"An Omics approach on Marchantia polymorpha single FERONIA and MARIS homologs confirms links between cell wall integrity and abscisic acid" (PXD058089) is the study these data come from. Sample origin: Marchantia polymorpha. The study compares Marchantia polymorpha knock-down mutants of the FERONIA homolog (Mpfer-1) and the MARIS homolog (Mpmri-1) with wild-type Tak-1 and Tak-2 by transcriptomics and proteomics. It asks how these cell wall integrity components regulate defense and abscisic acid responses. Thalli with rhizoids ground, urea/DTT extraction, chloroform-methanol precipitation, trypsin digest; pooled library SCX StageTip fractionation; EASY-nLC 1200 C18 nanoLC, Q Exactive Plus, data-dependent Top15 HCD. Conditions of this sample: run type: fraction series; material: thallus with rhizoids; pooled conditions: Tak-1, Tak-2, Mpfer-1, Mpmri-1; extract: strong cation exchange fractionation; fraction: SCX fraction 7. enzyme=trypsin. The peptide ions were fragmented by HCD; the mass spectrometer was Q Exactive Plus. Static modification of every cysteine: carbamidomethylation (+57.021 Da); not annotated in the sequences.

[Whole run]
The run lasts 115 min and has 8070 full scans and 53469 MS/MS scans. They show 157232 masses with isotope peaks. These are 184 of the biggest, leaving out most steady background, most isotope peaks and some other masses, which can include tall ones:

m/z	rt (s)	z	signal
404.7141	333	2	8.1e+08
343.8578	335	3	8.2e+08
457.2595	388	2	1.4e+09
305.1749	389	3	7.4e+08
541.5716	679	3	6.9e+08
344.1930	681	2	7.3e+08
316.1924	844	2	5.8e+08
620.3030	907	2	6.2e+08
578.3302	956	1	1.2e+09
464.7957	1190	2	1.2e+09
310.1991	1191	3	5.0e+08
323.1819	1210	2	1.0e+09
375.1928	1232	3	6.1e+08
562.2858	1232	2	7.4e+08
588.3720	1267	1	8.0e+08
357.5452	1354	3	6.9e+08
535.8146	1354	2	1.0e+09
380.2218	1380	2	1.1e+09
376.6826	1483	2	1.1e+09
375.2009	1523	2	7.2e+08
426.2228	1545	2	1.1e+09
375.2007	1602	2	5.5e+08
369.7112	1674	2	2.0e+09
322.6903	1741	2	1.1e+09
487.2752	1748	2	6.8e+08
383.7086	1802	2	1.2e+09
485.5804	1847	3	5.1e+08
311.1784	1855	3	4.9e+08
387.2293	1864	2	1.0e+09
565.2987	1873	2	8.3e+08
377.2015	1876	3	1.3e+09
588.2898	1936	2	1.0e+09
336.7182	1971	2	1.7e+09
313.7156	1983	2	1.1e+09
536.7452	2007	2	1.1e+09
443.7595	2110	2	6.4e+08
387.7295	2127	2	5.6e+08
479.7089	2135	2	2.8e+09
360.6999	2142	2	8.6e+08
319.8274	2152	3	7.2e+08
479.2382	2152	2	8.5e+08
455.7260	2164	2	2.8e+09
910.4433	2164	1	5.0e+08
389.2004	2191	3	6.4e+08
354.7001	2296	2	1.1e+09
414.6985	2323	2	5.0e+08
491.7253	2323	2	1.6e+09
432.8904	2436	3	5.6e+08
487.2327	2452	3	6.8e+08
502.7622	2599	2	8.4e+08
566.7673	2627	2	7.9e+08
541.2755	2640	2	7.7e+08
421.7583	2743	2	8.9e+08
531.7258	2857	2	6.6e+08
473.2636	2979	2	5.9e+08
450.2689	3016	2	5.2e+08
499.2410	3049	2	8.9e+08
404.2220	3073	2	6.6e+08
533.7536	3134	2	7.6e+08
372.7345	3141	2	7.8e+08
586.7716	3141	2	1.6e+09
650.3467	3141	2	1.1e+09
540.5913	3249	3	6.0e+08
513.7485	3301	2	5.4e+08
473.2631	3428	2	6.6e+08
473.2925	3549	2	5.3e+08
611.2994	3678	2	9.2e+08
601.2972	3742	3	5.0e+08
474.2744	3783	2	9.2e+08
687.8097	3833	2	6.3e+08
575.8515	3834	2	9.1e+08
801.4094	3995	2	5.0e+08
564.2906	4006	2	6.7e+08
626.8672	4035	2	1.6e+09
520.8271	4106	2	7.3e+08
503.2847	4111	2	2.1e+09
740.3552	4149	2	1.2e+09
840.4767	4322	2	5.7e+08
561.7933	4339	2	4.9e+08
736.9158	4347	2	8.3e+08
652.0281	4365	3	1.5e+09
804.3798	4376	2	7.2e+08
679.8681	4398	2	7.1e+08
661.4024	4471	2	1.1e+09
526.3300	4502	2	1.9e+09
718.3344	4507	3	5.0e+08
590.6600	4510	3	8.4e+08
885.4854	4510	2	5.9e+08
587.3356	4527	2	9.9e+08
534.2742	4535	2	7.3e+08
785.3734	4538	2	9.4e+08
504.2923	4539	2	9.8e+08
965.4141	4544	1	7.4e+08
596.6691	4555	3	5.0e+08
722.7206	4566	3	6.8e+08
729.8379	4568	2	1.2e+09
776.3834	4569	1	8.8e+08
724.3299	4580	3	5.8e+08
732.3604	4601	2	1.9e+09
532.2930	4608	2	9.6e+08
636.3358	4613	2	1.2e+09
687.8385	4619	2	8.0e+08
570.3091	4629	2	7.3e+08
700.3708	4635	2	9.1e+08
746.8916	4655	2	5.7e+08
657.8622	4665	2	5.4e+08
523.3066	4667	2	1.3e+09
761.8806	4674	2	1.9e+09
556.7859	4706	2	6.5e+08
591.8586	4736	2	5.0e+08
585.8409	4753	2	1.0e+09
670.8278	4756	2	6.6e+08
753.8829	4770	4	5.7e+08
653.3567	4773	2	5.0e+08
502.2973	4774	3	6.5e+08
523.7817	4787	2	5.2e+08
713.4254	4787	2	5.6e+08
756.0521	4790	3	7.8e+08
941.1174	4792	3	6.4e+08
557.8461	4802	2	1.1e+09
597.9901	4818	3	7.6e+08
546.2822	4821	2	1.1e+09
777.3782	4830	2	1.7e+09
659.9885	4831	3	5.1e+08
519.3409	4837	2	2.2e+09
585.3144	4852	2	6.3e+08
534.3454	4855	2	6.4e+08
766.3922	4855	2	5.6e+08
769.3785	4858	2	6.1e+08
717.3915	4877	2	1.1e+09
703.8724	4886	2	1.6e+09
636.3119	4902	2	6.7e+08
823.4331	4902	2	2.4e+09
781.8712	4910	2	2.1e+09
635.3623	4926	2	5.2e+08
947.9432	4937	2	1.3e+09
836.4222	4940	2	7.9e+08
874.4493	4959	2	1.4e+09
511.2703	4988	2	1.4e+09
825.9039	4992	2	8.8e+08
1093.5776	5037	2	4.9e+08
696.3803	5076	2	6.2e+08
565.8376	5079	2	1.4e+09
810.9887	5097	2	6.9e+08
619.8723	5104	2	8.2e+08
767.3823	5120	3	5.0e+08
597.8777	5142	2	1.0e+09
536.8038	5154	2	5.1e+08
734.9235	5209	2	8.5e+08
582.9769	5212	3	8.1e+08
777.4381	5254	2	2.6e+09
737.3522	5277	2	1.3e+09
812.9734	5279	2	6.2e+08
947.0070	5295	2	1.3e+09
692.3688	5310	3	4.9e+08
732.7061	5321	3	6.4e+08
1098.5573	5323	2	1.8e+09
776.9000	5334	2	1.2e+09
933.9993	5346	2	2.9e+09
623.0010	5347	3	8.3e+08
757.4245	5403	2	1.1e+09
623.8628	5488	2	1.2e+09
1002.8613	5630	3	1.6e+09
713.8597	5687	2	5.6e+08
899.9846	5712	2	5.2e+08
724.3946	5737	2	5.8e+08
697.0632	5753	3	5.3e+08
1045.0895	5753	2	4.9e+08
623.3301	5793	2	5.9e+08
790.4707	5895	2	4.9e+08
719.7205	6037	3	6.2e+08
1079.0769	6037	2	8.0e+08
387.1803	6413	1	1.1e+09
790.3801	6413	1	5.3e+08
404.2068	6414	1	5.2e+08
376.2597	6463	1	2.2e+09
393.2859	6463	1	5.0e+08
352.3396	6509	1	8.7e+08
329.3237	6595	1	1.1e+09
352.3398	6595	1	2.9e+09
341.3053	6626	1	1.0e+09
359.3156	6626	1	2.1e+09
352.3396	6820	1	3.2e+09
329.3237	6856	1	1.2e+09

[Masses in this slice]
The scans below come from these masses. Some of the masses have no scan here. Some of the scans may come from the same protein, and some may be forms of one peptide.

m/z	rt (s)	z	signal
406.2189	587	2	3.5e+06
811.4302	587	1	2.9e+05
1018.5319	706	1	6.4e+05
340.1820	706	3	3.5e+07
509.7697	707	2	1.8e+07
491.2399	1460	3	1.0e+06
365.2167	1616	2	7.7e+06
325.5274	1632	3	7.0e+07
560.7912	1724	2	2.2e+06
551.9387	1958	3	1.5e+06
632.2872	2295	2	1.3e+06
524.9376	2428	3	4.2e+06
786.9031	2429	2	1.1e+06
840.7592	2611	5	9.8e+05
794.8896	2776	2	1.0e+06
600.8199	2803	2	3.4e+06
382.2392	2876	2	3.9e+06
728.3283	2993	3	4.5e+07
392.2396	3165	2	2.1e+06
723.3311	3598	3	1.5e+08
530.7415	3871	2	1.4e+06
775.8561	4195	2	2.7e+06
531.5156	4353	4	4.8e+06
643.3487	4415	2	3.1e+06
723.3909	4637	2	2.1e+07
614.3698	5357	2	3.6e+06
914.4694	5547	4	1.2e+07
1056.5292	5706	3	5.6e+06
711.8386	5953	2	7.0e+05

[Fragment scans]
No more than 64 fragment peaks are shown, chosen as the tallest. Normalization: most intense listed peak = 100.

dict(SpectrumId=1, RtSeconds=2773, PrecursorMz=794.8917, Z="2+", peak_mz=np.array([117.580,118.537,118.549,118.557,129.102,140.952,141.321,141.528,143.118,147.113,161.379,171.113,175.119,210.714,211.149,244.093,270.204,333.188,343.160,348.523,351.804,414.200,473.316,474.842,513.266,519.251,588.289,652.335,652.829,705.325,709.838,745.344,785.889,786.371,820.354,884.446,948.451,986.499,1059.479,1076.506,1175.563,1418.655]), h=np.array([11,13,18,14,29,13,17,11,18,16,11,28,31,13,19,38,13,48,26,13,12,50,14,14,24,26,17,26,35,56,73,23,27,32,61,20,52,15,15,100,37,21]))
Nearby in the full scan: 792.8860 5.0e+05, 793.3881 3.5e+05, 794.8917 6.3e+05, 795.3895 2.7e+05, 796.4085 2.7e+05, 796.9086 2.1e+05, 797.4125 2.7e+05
Best hit: AVNEVQKDWADASR, 99%
Peaks accounted for: 143.118 a2+, 171.113 b2+, 175.119 y1+, 244.093 int(NE), 333.188 y3+, 343.160 int(VNE), 414.200 b4+, 513.266 b5+, 519.251 y5+, 588.289 y10++, 705.325 y6+, 709.838 y12++, 785.889 prec-H2O++, 786.371 prec-NH3++, 820.354 y7+, 884.446 b8+, 948.451 y8+, 1059.479 y9-NH3+, 1076.506 y9+, 1175.563 y10+, 1418.655 y12+

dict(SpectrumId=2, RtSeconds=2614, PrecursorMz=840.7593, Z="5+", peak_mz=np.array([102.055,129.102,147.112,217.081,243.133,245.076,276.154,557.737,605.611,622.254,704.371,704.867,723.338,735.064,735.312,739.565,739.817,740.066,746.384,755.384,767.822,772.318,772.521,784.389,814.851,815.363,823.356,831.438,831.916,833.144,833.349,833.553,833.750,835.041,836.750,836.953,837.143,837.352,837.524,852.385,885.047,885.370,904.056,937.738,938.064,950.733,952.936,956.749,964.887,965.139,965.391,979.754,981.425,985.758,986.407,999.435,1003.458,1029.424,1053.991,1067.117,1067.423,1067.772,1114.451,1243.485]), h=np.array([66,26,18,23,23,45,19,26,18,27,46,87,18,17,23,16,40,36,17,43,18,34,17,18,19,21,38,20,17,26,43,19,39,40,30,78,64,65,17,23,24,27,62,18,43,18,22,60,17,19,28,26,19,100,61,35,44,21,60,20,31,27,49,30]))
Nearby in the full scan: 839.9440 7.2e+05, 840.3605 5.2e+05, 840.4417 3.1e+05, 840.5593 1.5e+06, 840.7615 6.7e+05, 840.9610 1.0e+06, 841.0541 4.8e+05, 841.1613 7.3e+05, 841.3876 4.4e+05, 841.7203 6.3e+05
Best hit: ELVHFDEEDESGTGNADHESGEGKGDNNSLEDHNKEEK as its M+2 isotope, 80%
Peaks accounted for: 102.055 a1+, 129.102 y1-H2O+, 147.112 y1+, 243.133 b2+, 276.154 y2+, 557.737 b9++, 622.254 b10++, 723.338 b6-H2O+, 784.389 y6+, 814.851 y14++, 823.356 y22+++, 836.750 prec-H2O^5, 836.953 prec-NH3^5, 852.385 b7-H2O+, 885.047 y24+++, 904.056 y25+++, 937.738 y26+++, 956.749 y27+++, 981.425 b8-H2O+, 985.758 y28+++, 999.435 b8+, 1067.117 y30+++, 1114.451 b9+

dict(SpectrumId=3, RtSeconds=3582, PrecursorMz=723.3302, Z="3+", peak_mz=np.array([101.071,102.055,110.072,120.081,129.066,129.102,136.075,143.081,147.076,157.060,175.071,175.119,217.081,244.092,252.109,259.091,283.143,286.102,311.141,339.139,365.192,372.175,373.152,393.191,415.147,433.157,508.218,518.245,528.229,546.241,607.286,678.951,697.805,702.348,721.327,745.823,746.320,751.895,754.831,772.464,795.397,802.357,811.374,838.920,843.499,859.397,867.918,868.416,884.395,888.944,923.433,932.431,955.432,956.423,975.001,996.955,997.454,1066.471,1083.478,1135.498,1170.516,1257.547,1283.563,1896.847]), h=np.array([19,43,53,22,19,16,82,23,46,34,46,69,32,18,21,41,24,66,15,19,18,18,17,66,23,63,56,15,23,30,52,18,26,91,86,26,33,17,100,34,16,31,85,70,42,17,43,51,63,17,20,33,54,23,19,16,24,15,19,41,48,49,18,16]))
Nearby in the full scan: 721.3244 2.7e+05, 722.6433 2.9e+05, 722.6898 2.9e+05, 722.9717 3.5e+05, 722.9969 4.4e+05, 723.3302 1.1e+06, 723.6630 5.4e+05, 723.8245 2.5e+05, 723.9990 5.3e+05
Best hit: SSEELIGGHSSQAYNVDSMR as its M+1 isotope, 99%
Peaks accounted for: 101.071 imm. Q, 102.055 imm. E, 110.072 imm. H, 136.075 imm. Y, 147.076 a2+, 157.060 b2-H2O+, 175.071 b2+, 175.119 y1+, 217.081 int(SE), 252.109 int(GGH), 259.091 int(EE), 286.102 b3-H2O+, 339.139 int(GGHS), 365.192 int(IGGH), 372.175 int(EEL), 393.191 y3+, 415.147 b4-H2O+, 433.157 b4+, 508.218 y4+, 518.245 a5+, 528.229 b5-H2O+, 546.241 b5+, 607.286 y5+, 697.805 y12++, 721.327 y6+, 745.823 y14-H2O++, 746.320 y14-NH3++, 754.831 y14++, 802.357 y15-H2O++, 811.374 y15++, 859.397 y16-NH3++, 867.918 y16++, 868.416 y16++ M+1, 884.395 y7+, 923.433 y17-H2O++, 932.431 y17++, 955.432 y8+, 996.955 y18++, 997.454 b10+, 1066.471 b11-H2O+, 1083.478 y9+, 1170.516 y10+, 1257.547 y11+

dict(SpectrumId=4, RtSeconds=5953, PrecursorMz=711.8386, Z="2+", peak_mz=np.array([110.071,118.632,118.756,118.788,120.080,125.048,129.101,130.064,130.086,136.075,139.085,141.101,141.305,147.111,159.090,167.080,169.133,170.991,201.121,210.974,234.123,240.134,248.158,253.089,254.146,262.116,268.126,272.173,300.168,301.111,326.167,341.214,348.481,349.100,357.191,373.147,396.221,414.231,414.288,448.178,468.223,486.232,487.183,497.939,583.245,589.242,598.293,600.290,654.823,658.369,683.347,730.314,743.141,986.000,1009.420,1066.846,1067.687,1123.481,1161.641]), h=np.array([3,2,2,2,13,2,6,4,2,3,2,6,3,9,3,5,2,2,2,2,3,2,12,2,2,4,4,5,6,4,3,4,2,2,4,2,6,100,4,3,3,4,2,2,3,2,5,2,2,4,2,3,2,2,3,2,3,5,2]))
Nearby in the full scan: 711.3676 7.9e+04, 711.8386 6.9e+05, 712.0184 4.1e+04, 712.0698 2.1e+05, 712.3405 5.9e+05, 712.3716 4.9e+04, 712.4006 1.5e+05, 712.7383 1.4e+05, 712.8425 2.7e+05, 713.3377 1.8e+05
Best hit: none found

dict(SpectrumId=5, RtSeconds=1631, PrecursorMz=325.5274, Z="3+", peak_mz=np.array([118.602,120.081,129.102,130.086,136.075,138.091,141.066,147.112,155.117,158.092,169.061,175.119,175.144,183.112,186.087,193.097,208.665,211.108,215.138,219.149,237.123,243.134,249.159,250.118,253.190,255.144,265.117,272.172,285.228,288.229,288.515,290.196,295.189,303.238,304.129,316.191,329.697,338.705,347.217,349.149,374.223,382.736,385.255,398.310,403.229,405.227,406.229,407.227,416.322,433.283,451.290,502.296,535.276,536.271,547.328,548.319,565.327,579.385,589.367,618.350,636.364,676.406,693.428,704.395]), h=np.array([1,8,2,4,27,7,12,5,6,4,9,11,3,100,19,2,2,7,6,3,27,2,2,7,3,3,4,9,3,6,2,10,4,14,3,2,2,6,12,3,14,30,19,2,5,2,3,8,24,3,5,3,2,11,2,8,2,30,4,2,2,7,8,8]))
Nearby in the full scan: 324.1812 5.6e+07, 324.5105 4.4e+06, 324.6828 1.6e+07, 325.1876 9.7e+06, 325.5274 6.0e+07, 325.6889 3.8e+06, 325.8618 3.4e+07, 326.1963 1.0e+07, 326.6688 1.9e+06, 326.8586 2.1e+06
Best hit: unidentified

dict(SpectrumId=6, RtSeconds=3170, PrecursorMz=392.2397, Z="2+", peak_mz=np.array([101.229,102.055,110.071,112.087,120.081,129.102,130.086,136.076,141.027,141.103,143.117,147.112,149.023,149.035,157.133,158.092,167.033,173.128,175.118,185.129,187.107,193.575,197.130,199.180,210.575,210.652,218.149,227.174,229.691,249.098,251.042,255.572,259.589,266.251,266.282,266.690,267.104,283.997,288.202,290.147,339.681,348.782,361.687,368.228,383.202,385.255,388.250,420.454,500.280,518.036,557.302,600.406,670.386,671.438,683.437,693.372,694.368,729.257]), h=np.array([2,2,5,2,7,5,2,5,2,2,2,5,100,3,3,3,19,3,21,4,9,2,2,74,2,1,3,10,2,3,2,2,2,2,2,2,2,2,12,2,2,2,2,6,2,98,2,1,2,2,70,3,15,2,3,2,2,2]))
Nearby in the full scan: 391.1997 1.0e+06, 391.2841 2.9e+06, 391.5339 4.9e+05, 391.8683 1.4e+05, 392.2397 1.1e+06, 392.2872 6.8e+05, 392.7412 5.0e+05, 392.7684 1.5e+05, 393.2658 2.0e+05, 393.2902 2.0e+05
Best hit: LIGDPLR, 99%
Peaks accounted for: 112.087 imm. R-NH3, 158.092 y1-NH3+, 175.118 y1+, 199.180 a2+, 227.174 b2+, 288.202 y2+, 368.228 y3-NH3+, 385.255 y3+, 500.280 y4+, 557.302 y5+, 670.386 y6+

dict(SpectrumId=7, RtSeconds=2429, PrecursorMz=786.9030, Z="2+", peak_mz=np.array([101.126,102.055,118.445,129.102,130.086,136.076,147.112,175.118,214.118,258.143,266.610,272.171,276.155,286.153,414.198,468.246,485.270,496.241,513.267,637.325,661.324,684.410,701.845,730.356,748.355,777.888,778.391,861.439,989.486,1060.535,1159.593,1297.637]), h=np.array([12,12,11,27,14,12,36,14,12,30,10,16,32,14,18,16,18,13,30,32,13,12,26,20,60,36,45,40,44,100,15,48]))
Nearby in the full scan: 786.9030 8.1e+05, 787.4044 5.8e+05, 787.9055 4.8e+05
Best hit: LGENVAQLSNRDEK, 99%
Peaks accounted for: 102.055 imm. E, 129.102 y1-H2O+, 130.086 y1-NH3+, 147.112 y1+, 214.118 int(NV), 258.143 y2-H2O+, 276.155 y2+, 414.198 b4+, 485.270 a5+, 496.241 b5-NH3+, 513.267 b5+, 637.325 y11++, 661.324 y5+, 701.845 y12++, 730.356 y13++, 748.355 y6+, 777.888 prec-H2O++, 778.391 prec-NH3++, 861.439 y7+, 989.486 y8+, 1060.535 y9+, 1159.593 y10+, 1297.637 b12+

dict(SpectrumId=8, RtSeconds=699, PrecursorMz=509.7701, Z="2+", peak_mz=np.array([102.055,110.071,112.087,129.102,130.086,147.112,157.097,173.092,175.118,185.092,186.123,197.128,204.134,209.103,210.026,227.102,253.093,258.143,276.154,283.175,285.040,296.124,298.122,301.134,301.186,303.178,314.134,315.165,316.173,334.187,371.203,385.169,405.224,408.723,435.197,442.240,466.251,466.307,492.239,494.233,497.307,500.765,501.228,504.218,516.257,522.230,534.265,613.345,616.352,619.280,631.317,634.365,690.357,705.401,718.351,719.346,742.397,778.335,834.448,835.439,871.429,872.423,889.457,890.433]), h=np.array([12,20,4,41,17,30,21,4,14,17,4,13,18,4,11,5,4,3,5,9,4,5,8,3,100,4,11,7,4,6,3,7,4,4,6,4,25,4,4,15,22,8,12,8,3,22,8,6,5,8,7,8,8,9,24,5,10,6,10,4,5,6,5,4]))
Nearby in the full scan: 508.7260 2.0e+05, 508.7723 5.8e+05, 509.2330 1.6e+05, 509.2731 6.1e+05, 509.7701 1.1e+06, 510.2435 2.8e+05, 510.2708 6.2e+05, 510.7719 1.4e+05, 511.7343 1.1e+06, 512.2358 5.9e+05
Best hit: SPEAHPVPGK, 99%
Peaks accounted for: 102.055 imm. E, 110.071 imm. H, 129.102 y1-H2O+, 130.086 y1-NH3+, 147.112 y1+, 157.097 a2+, 185.092 b2+, 186.123 y2-H2O+, 197.128 int(PV), 204.134 y2+, 209.103 int(AH), 227.102 int(PE), 283.175 y3-H2O+, 296.124 b3-H2O+, 301.186 y3+, 314.134 b3+, 334.187 int(HPV), 385.169 b4+, 405.224 int(AHPV), 408.723 y8-H2O++, 435.197 int(PEAH), 466.251 y9++, 494.233 a5+, 497.307 y5+, 500.765 prec-H2O++, 504.218 b5-H2O+, 522.230 b5+, 619.280 b6+, 631.317 int(PEAHPV), 634.365 y6+, 690.357 a7+, 705.401 y7+, 718.351 b7+, 834.448 y8+, 872.423 b9+

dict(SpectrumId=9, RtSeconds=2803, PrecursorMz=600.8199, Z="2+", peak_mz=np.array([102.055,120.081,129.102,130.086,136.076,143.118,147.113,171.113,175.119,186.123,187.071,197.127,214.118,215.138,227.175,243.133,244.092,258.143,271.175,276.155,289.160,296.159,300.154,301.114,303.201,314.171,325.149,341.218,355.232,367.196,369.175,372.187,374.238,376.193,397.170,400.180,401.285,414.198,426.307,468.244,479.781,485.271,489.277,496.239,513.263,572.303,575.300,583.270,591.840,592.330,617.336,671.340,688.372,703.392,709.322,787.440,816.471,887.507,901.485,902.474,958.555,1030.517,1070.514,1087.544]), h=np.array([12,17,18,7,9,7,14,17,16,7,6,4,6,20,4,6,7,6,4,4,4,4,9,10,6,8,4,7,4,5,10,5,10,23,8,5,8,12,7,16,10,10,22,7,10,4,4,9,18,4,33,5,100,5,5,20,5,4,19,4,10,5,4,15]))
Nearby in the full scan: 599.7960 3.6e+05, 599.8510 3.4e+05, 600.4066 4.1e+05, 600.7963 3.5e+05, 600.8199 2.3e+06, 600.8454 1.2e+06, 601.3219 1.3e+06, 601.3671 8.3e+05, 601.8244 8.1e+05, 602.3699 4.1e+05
Relative to scan 7, the neutral mass is about 372.17 Da lighter. The peaks in common include that scan's b4+ and b5+. Moved by the same mass: scan 7's y5+ to 289.160 (y2+ here), y6+ to 376.193 (y3+ here), y7+ to 489.277 (y4+ here), y9+ to 688.372 (y6+ here), y10+ to 787.440 (y7+ here).
Best hit: LGENVAQLSNR, 99%
Peaks accounted for: 102.055 imm. E, 143.118 a2+, 171.113 b2+, 175.119 y1+, 186.123 int(NV-CO), 187.071 int(GE), 214.118 int(NV), 244.092 int(EN), 289.160 y2+, 300.154 b3+, 301.114 int(GEN), 376.193 y3+, 397.170 b4-NH3+, 400.180 int(GENV), 414.198 b4+, 485.271 a5+, 489.277 y4+, 496.239 b5-NH3+, 513.263 b5+, 617.336 y5+, 671.340 y6-NH3+, 688.372 y6+, 787.440 y7+, 901.485 y8+, 1030.517 y9+, 1070.514 y10-NH3+, 1087.544 y10+
Probable second peptide in the scan: EIAALKEAVEK/2 at m/z 600.85, with 147.113 y1+, 243.133 b2+, 276.155 y2+, 314.171 b3+, 575.300 y5+, 703.392 y6+, 958.555 y9+

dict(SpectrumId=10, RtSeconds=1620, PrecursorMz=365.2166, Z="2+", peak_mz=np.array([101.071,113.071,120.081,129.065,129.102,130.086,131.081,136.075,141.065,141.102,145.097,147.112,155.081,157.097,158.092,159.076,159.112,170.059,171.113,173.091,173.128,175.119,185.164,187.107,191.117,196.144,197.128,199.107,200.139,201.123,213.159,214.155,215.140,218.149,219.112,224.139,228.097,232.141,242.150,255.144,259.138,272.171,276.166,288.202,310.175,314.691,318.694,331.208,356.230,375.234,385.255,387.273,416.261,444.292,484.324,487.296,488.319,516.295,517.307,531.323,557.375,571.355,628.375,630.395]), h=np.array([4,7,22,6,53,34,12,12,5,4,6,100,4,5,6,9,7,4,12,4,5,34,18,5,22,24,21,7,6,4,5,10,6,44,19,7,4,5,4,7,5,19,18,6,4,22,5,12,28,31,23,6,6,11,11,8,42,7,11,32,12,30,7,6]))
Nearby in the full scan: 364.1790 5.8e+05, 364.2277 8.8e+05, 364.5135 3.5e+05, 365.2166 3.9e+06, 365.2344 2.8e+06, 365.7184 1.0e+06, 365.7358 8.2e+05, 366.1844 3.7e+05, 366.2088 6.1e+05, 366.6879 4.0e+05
Best hit: TPSIVGR, 95%
Peaks accounted for: 158.092 y1-NH3+, 171.113 a2+, 175.119 y1+, 199.107 b2+, 232.141 y2+, 314.691 y6++, 331.208 y3+, 444.292 y4+, 531.323 y5+, 628.375 y6+

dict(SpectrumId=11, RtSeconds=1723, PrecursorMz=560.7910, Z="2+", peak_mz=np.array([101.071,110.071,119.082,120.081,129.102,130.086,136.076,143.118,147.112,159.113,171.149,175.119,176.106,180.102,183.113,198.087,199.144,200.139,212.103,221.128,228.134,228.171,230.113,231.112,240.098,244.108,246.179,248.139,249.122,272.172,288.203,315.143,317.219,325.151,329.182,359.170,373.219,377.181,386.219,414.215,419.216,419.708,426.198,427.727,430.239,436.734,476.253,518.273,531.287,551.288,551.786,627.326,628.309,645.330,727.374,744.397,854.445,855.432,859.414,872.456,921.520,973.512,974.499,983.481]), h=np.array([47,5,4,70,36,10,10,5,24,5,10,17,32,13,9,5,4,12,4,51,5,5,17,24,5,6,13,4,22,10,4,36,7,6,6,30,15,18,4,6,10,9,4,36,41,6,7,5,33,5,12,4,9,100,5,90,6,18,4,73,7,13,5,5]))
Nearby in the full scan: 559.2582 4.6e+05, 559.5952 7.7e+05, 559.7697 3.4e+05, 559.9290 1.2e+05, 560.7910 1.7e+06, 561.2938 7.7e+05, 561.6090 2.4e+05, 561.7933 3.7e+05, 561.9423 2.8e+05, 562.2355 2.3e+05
Best hit: FTQVNTGPTR, 99%
Peaks accounted for: 101.071 imm. Q, 120.081 imm. F, 175.119 y1+, 200.139 int(QV-CO), 212.103 int(TQ-H2O), 221.128 a2+, 228.134 int(QV), 230.113 int(TQ), 231.112 b2-H2O+, 249.122 b2+, 329.182 int(TQV), 359.170 b3-H2O+, 373.219 y3+, 377.181 b3+, 427.727 y8-H2O++, 430.239 y4+, 436.734 y8++, 476.253 b4+, 531.287 y5+, 551.786 prec-H2O++, 627.326 y6-H2O+, 628.309 y6-NH3+, 645.330 y6+, 727.374 y7-NH3+, 744.397 y7+, 854.445 y8-H2O+, 855.432 y8-NH3+, 872.456 y8+, 973.512 y9+

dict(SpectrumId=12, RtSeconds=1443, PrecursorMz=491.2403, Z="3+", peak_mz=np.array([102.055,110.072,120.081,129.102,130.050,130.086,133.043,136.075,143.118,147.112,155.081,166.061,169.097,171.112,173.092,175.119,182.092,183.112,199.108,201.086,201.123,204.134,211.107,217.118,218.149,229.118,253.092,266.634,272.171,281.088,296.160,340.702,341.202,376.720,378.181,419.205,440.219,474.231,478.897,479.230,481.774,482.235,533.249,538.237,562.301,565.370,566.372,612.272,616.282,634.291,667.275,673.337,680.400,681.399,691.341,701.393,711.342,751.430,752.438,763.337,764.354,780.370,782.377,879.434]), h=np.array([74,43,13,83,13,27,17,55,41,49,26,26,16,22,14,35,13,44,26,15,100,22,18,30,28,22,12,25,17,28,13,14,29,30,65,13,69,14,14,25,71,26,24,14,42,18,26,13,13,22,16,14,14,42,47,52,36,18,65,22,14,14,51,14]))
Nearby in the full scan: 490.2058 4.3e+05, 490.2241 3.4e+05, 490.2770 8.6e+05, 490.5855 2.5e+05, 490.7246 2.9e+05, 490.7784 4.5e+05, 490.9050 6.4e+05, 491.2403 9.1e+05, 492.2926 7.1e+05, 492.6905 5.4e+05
Best hit: QAVHNTEEAICAK as its M+1 isotope, 90%
Peaks accounted for: 102.055 imm. E, 110.072 imm. H, 129.102 y1-H2O+, 130.086 y1-NH3+, 133.043 imm. C(cam), 147.112 y1+, 182.092 b2-H2O+, 201.123 y2-NH3+, 218.149 y2+, 266.634 b5-H2O++, 378.181 y3+, 419.205 b4-NH3+, 474.231 y4-NH3+, 533.249 b5-NH3+, 562.301 y5+, 634.291 b6-NH3+, 673.337 y6-H2O+, 691.341 y6+, 763.337 b7-NH3+, 780.370 b7+

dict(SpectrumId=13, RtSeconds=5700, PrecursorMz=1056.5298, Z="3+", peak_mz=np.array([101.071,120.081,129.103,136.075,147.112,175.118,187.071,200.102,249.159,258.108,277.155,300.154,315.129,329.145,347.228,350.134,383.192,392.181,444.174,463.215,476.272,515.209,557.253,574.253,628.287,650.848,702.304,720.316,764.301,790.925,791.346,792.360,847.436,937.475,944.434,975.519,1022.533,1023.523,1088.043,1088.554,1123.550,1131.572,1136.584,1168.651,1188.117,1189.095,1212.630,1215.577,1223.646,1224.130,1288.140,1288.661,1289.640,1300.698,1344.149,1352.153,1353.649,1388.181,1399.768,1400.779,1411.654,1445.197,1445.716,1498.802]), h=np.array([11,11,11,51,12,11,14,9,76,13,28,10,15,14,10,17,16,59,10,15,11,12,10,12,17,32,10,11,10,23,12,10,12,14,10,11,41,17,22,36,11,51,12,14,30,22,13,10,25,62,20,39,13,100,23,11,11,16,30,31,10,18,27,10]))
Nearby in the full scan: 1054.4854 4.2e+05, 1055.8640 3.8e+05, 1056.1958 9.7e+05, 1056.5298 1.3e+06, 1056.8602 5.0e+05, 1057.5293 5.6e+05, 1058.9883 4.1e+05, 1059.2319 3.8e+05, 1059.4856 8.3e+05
Best hit: LYDAQEALSMGLCNTVVPLDKLEEETVK as its M+2 isotope, 99%
Peaks accounted for: 101.071 imm. Q, 129.103 y1-H2O+, 136.075 imm. Y, 147.112 y1+, 187.071 int(DA), 200.102 int(AQ), 249.159 a2+, 258.108 int(QE), 277.155 b2+, 315.129 int(DAQ), 329.145 int(AQE), 347.228 y3+, 350.134 int(YDA), 392.181 b3+, 463.215 b4+, 476.272 y4+, 574.253 b5-NH3+, 650.848 y11++, 702.304 b6-H2O+, 720.316 b6+, 791.346 b7+, 847.436 y7+, 937.475 y16++, 975.519 y8+, 1022.533 y18++, 1088.043 y19++, 1088.554 y19++ M+1, 1131.572 y20++, 1188.117 y21++, 1223.646 y22++, 1288.140 y23++, 1300.698 y11+, 1399.768 y12+, 1400.779 y12+ M+1, 1445.197 y26++

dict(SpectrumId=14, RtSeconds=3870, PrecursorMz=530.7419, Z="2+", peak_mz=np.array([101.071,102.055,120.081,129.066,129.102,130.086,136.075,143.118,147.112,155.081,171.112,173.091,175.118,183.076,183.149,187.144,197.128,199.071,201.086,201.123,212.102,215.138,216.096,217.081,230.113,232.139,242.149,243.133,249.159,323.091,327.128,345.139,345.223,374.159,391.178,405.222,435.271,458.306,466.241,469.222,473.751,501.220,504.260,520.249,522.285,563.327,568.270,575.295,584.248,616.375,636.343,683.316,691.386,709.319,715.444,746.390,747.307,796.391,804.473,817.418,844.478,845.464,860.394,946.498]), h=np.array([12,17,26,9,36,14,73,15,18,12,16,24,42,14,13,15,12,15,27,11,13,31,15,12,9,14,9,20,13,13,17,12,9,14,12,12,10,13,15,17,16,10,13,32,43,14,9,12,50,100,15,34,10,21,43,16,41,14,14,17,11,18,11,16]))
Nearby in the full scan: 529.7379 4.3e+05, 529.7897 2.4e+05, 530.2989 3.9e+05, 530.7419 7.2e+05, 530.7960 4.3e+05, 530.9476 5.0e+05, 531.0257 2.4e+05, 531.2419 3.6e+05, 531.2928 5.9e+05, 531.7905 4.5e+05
Best hit: EALYDM(+15.99)FR, 85%
Peaks accounted for: 102.055 a1+, 120.081 imm. F, 136.075 imm. Y, 173.091 a2+, 175.118 y1+, 183.076 b2-H2O+, 201.086 b2+, 374.159 y5++, 405.222 y3-CH4SO+, 469.222 y3+, 520.249 y4-CH4SO+, 584.248 y4+, 683.316 y5-CH4SO+, 747.307 y5+, 796.391 y6-CH4SO+, 860.394 y6+

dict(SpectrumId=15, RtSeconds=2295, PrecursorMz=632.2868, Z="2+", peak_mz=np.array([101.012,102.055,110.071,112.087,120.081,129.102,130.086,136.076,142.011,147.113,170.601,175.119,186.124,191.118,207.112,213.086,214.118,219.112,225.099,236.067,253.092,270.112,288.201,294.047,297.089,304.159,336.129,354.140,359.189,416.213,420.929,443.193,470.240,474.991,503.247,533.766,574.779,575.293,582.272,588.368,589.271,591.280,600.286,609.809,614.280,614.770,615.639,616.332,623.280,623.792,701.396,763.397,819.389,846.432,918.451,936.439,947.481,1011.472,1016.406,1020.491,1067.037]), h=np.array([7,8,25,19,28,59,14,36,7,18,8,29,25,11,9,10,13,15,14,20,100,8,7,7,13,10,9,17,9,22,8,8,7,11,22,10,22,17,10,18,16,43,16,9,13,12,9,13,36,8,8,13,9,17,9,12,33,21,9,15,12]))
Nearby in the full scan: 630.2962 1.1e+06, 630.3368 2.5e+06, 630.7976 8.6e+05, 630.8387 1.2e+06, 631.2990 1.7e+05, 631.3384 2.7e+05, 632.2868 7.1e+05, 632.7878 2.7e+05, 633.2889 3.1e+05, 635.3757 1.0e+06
Best hit: DHTM(+15.99)FLSGPDK, 99%
Peaks accounted for: 110.071 imm. H, 120.081 imm. F, 129.102 y1-H2O+, 130.086 y1-NH3+, 147.113 y1+, 225.099 a2+, 253.092 b2+, 336.129 b3-H2O+, 354.140 b3+, 359.189 y3+, 416.213 y4+, 503.247 y5+, 574.779 y10++, 600.286 prec-CH4SO++, 616.332 y6+, 623.280 prec-H2O++, 763.397 y7+, 846.432 y8-CH4SO+, 947.481 y9-CH4SO+, 1011.472 y9+

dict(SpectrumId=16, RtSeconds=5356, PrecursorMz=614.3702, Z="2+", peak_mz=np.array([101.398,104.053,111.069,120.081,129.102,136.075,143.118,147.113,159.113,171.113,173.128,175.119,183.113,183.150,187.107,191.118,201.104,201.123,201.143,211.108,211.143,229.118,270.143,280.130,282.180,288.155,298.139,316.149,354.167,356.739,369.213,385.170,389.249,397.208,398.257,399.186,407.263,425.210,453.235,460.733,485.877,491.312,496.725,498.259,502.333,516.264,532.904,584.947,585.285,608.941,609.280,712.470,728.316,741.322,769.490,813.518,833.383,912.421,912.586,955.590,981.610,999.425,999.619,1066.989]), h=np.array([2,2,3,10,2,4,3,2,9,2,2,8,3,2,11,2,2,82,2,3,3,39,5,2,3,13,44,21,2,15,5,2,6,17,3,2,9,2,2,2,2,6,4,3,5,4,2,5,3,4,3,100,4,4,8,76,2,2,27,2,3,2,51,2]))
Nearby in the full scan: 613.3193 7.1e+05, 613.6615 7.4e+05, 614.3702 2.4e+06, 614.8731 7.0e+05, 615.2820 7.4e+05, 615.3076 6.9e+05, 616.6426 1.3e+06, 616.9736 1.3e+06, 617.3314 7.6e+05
Best hit: DLSVTPLLTLR, 99%
Peaks accounted for: 159.113 int(SV-CO), 175.119 y1+, 183.150 int(PL-CO), 187.107 int(SV), 201.123 a2+, 211.108 b2-H2O+, 211.143 int(PL), 229.118 b2+, 288.155 a3+, 298.139 b3-H2O+, 316.149 b3+, 356.739 y6++, 389.249 y3+, 397.208 b4-H2O+, 398.257 y7-H2O++, 407.263 y7++, 491.312 y9-H2O++, 498.259 b5-H2O+, 502.333 y4+, 516.264 b5+, 712.470 y6+, 813.518 y7+, 912.586 y8+, 981.610 y9-H2O+, 999.619 y9+

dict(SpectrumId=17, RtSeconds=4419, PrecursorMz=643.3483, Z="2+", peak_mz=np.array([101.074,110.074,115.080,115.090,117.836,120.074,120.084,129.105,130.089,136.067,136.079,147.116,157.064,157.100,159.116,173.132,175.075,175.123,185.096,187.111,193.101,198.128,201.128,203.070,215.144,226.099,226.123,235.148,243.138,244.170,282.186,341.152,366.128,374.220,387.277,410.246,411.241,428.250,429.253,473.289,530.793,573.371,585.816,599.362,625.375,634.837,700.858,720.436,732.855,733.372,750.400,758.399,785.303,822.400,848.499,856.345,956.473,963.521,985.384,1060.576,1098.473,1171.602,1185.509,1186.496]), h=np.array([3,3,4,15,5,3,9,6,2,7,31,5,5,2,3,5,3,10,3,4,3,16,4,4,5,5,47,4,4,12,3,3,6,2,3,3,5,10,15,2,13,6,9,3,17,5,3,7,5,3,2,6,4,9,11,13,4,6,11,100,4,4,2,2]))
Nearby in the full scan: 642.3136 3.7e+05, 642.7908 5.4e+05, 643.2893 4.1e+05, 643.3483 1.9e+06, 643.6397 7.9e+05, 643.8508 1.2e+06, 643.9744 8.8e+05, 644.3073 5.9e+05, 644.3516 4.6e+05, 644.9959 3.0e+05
Best hit: PQPDQFSVLVR, 99%
Peaks accounted for: 226.123 b2+, 387.277 y3+, 530.793 y9++, 573.371 y5+, 585.816 y10-H2O++, 634.837 prec-NH3++, 720.436 y6+, 848.499 y7+, 963.521 y8+, 1060.576 y9+, 1171.602 y10-NH3+

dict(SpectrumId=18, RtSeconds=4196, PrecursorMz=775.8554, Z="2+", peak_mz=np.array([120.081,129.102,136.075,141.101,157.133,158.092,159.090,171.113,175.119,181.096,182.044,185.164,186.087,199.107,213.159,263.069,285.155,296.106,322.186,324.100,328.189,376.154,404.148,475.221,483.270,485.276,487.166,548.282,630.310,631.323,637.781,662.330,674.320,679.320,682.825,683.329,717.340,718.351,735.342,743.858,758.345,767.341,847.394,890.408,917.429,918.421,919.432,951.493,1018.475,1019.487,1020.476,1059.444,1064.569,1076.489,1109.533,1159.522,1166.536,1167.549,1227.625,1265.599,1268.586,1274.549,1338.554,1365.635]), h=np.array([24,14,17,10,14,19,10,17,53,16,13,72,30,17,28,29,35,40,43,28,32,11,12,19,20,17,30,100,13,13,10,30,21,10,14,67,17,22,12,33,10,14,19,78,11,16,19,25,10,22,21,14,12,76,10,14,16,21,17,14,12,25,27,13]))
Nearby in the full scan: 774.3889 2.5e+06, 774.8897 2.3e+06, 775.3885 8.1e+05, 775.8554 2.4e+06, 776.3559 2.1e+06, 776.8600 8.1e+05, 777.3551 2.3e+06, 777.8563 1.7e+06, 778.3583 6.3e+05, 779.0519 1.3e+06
Best hit: VLDM(+15.99)WNNNPEFR, 99%
Peaks accounted for: 120.081 imm. F, 158.092 y1-NH3+, 159.090 imm. W, 175.119 y1+, 185.164 a2+, 213.159 b2+, 263.069 int(DM(+15.99)), 322.186 y2+, 328.189 b3+, 376.154 int(LDM(+15.99)), 475.221 b4+, 548.282 y4+, 662.330 y5+, 743.858 prec-CH4SO++, 767.341 prec-NH3++, 890.408 y7+, 1076.489 y8+, 1159.522 y9-CH4SO+, 1274.549 y10-CH4SO+, 1338.554 y10+

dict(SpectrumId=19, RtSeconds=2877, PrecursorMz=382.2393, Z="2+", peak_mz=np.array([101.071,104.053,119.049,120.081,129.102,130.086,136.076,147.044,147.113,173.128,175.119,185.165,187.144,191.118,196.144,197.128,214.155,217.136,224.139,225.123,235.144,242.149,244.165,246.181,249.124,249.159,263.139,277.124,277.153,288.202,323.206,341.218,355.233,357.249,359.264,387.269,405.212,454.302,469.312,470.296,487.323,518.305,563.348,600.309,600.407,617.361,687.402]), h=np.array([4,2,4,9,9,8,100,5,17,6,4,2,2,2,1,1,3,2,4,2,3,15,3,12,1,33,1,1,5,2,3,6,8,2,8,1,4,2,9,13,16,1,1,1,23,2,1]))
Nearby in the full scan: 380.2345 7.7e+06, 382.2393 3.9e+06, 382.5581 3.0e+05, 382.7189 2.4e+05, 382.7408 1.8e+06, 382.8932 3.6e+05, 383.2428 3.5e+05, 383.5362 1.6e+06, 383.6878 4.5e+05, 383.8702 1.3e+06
Best hit: no peptide assigned

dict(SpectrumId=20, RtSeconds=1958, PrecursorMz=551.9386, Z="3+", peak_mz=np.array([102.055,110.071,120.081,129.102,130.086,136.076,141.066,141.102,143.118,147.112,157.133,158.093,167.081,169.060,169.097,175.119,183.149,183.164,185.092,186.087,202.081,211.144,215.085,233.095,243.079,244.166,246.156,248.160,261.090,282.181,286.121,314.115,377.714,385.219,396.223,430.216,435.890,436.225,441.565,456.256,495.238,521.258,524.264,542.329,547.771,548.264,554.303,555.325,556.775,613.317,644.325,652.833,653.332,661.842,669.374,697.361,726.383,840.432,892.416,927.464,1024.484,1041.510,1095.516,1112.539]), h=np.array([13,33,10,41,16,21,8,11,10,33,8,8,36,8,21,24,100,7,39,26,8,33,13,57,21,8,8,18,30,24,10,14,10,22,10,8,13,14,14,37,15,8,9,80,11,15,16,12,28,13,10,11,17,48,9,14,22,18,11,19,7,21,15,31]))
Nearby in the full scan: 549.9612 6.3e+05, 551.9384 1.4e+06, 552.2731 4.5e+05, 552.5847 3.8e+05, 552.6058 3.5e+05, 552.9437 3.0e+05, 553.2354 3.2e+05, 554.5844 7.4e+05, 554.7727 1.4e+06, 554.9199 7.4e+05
Best hit: EMAPIANSNGNVAHTK, 99%
Peaks accounted for: 102.055 a1+, 110.071 imm. H, 129.102 y1-H2O+, 130.086 y1-NH3+, 141.102 int(AP-CO), 147.112 y1+, 158.093 int(AN-CO), 169.097 int(AP), 183.149 int(PI-CO), 186.087 int(AN), 202.081 int(NS), 211.144 int(PI), 233.095 a2+, 243.079 b2-H2O+, 248.160 y2+, 261.090 b2+, 282.181 int(API), 314.115 b3-H2O+, 385.219 y3+, 396.223 int(PIAN), 441.565 y13+++, 456.256 y4+, 521.258 y10++, 547.771 y11-H2O++, 548.264 y11-NH3++, 555.325 y5+, 556.775 y11++, 613.317 y12++, 652.833 y13-H2O++, 653.332 y13-NH3++, 661.842 y13++, 669.374 y6+, 697.361 y14++, 726.383 y7+, 840.432 y8+, 927.464 y9+, 1024.484 y10-NH3+, 1041.510 y10+, 1095.516 y11-NH3+, 1112.539 y11+

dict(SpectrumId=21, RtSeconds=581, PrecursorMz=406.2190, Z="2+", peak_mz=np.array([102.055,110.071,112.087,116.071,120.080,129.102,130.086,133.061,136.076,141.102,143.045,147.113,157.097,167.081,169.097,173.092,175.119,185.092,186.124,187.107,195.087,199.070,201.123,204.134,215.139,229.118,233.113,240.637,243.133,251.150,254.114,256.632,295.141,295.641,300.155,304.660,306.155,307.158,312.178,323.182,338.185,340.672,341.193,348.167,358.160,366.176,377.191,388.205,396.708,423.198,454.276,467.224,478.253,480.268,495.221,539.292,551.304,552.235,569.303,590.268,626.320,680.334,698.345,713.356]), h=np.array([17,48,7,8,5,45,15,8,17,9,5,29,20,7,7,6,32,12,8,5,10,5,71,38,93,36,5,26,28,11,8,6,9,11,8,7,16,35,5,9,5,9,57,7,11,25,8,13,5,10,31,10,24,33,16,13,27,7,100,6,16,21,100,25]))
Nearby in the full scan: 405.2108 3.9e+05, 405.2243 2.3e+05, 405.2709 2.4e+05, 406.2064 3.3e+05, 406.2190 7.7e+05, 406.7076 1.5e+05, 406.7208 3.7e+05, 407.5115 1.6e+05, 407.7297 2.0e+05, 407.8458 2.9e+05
Best hit: LEDLHGK, 99%
Peaks accounted for: 102.055 imm. E, 110.071 imm. H, 129.102 y1-H2O+, 130.086 y1-NH3+, 147.113 y1+, 186.124 y2-H2O+, 187.107 y2-NH3+, 195.087 int(HG), 201.123 int(DL-CO), 204.134 y2+, 215.139 a2+, 229.118 int(DL), 243.133 b2+, 251.150 int(LH), 323.182 y3-H2O+, 340.672 y6-H2O++, 341.193 y3+, 358.160 b3+, 366.176 int(DLH), 423.198 int(DLHG), 454.276 y4+, 495.221 int(EDLH), 569.303 y5+, 680.334 y6-H2O+, 698.345 y6+

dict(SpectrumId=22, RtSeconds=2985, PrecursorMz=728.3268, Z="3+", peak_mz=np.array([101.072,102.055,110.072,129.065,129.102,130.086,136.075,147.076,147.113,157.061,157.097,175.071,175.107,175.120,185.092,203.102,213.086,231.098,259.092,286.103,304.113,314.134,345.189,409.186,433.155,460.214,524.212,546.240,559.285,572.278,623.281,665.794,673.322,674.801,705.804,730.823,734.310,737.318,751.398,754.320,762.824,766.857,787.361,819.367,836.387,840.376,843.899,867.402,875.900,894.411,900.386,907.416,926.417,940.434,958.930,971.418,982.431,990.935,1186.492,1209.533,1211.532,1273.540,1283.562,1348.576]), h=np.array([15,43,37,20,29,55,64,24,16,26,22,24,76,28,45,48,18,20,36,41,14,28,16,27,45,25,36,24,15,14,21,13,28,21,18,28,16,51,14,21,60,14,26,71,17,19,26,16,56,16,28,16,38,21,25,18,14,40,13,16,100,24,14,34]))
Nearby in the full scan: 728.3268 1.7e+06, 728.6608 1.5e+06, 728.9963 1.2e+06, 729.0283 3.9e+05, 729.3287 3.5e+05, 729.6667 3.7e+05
Best hit: SSEELIGGHSSQAYNVDSM(+15.99)R, 99%
Peaks accounted for: 101.072 imm. Q, 102.055 imm. E, 110.072 imm. H, 136.075 imm. Y, 147.076 a2+, 157.061 b2-H2O+, 175.071 b2+, 175.120 y1+, 231.098 int(EE-CO), 259.092 int(EE), 286.103 b3-H2O+, 304.113 b3+, 345.189 y3-CH4SO+, 409.186 y3+, 433.155 b4+, 460.214 y4-CH4SO+, 524.212 y4+, 546.240 b5+, 559.285 y5-CH4SO+, 623.281 y5+, 673.322 y6-CH4SO+, 705.804 y12++, 730.823 y14-CH4SO++, 734.310 y13++, 737.318 y6+, 754.320 y14-NH3++, 762.824 y14++, 819.367 y15++, 836.387 y7-CH4SO+, 867.402 y16-NH3++, 875.900 y16++, 900.386 y7+, 940.434 y17++, 971.418 y8+, 1186.492 y10+, 1273.540 y11+, 1283.562 b13+

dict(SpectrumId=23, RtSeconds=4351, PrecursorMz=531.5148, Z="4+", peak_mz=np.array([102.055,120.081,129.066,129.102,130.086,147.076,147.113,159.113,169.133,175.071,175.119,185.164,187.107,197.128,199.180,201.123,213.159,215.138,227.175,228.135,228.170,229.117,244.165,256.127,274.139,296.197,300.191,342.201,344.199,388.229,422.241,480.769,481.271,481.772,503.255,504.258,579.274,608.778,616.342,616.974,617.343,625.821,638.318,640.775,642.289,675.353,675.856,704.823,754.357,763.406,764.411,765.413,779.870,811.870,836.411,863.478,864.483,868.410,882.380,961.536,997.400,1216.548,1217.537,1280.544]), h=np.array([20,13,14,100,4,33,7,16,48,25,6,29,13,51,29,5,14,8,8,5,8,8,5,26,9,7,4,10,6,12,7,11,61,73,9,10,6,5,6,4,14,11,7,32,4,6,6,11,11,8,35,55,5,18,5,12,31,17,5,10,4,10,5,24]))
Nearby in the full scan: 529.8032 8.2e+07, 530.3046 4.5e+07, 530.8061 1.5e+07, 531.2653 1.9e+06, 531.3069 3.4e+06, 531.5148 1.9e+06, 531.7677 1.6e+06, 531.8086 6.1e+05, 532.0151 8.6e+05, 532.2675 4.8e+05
Best hit: none found

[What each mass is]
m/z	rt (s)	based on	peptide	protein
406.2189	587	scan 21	LEDLHGK	Uncharacterized protein (A0A176WI66)
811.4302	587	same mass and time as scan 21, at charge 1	LEDLHGK	Uncharacterized protein (A0A176WI66)
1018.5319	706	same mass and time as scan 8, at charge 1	SPEAHPVPGK	Uncharacterized protein (A0A176W8K9)
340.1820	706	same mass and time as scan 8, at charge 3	SPEAHPVPGK	Uncharacterized protein (A0A176W8K9)
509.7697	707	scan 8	SPEAHPVPGK	Uncharacterized protein (A0A176W8K9)
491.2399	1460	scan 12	QAVHNTEEAICAK as its M+1 isotope	histidine kinase (A0AAF6B8N5)
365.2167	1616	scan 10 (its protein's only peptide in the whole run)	TPSIVGR	Kinesin motor domain-containing protein (A0A176WFF7) (rests on one peptide)
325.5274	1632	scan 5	no label	-
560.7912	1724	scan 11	FTQVNTGPTR	histidine kinase (A0AAF6B8N5)
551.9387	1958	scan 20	EMAPIANSNGNVAHTK	Proton pump-interactor 1 (A0A176WN40)
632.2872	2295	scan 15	DHTM(+15.99)FLSGPDK	Sulfotransferase (A0AAF6BVC9)
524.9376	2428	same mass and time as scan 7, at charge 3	LGENVAQLSNRDEK	Uncharacterized protein (A0A176WKY0)
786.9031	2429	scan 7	LGENVAQLSNRDEK	Uncharacterized protein (A0A176WKY0)
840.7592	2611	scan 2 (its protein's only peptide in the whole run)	ELVHFDEEDESGTGNADHESGEGKGDNNSLEDHNKEEK as its M+2 isotope (uncertain)	Kinesin motor domain-containing protein (A0A176WFF7), if the peptide is right (rests on one peptide)
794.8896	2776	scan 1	AVNEVQKDWADASR	Proton pump-interactor 1 (A0A176WN40)
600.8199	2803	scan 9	LGENVAQLSNR	Uncharacterized protein (A0A176WKY0)
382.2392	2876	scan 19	no label	-
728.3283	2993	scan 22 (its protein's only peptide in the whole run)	SSEELIGGHSSQAYNVDSM(+15.99)R	Glycosyl hydrolase family 13 catalytic domain-containing protein (A0AAF6AYW5) (rests on one peptide)
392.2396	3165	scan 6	LIGDPLR	histidine kinase (A0AAF6B8N5)
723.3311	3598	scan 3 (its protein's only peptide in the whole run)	SSEELIGGHSSQAYNVDSMR as its M+1 isotope	Glycosyl hydrolase family 13 catalytic domain-containing protein (A0AAF6AYW5) (rests on one peptide)
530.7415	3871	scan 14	EALYDM(+15.99)FR	Sulfotransferase (A0AAF6BVC9)
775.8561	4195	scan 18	VLDM(+15.99)WNNNPEFR	Proton pump-interactor 1 (A0A176WN40)
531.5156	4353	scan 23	no label	-
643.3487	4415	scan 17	PQPDQFSVLVR	Uncharacterized protein (A0A176WI66)
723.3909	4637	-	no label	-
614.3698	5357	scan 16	DLSVTPLLTLR	Sulfotransferase (A0AAF6BVC9)
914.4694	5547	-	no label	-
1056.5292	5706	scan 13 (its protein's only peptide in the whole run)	LYDAQEALSMGLCNTVVPLDKLEEETVK as its M+2 isotope	1,4-dihydroxy-2-naphthoyl-CoA synthase (A0A176WE74) (rests on one peptide)
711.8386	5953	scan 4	no label	-

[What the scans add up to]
- Scans 1, 18 and 20: 3 peptides of Proton pump-interactor 1 (AXG93_4280s1100, A0A176WN40). These scans cover residues 375-388, 444-455 and 541-556 of its 742 residues.
- Scans 6, 11 and 12: 3 peptides of histidine kinase (Mp_4g11010, A0AAF6B8N5). These scans cover residues 269-281, 391-397 and 607-616 of its 922 residues.
- Scans 7 and 9: 2 peptides of Uncharacterized protein (AXG93_1913s1170, A0A176WKY0). These scans cover residues 295-308 of its 357 residues.
- Scans 14, 15 and 16: 3 peptides of Sulfotransferase (Mp_7g02330, A0AAF6BVC9). These scans cover residues 90-97, 121-131 and 202-212 of its 339 residues.
- Scans 17 and 21: 2 peptides of Uncharacterized protein (AXG93_1276s1100, A0A176WI66). These scans cover residues 264-274 and 363-369 of its 807 residues.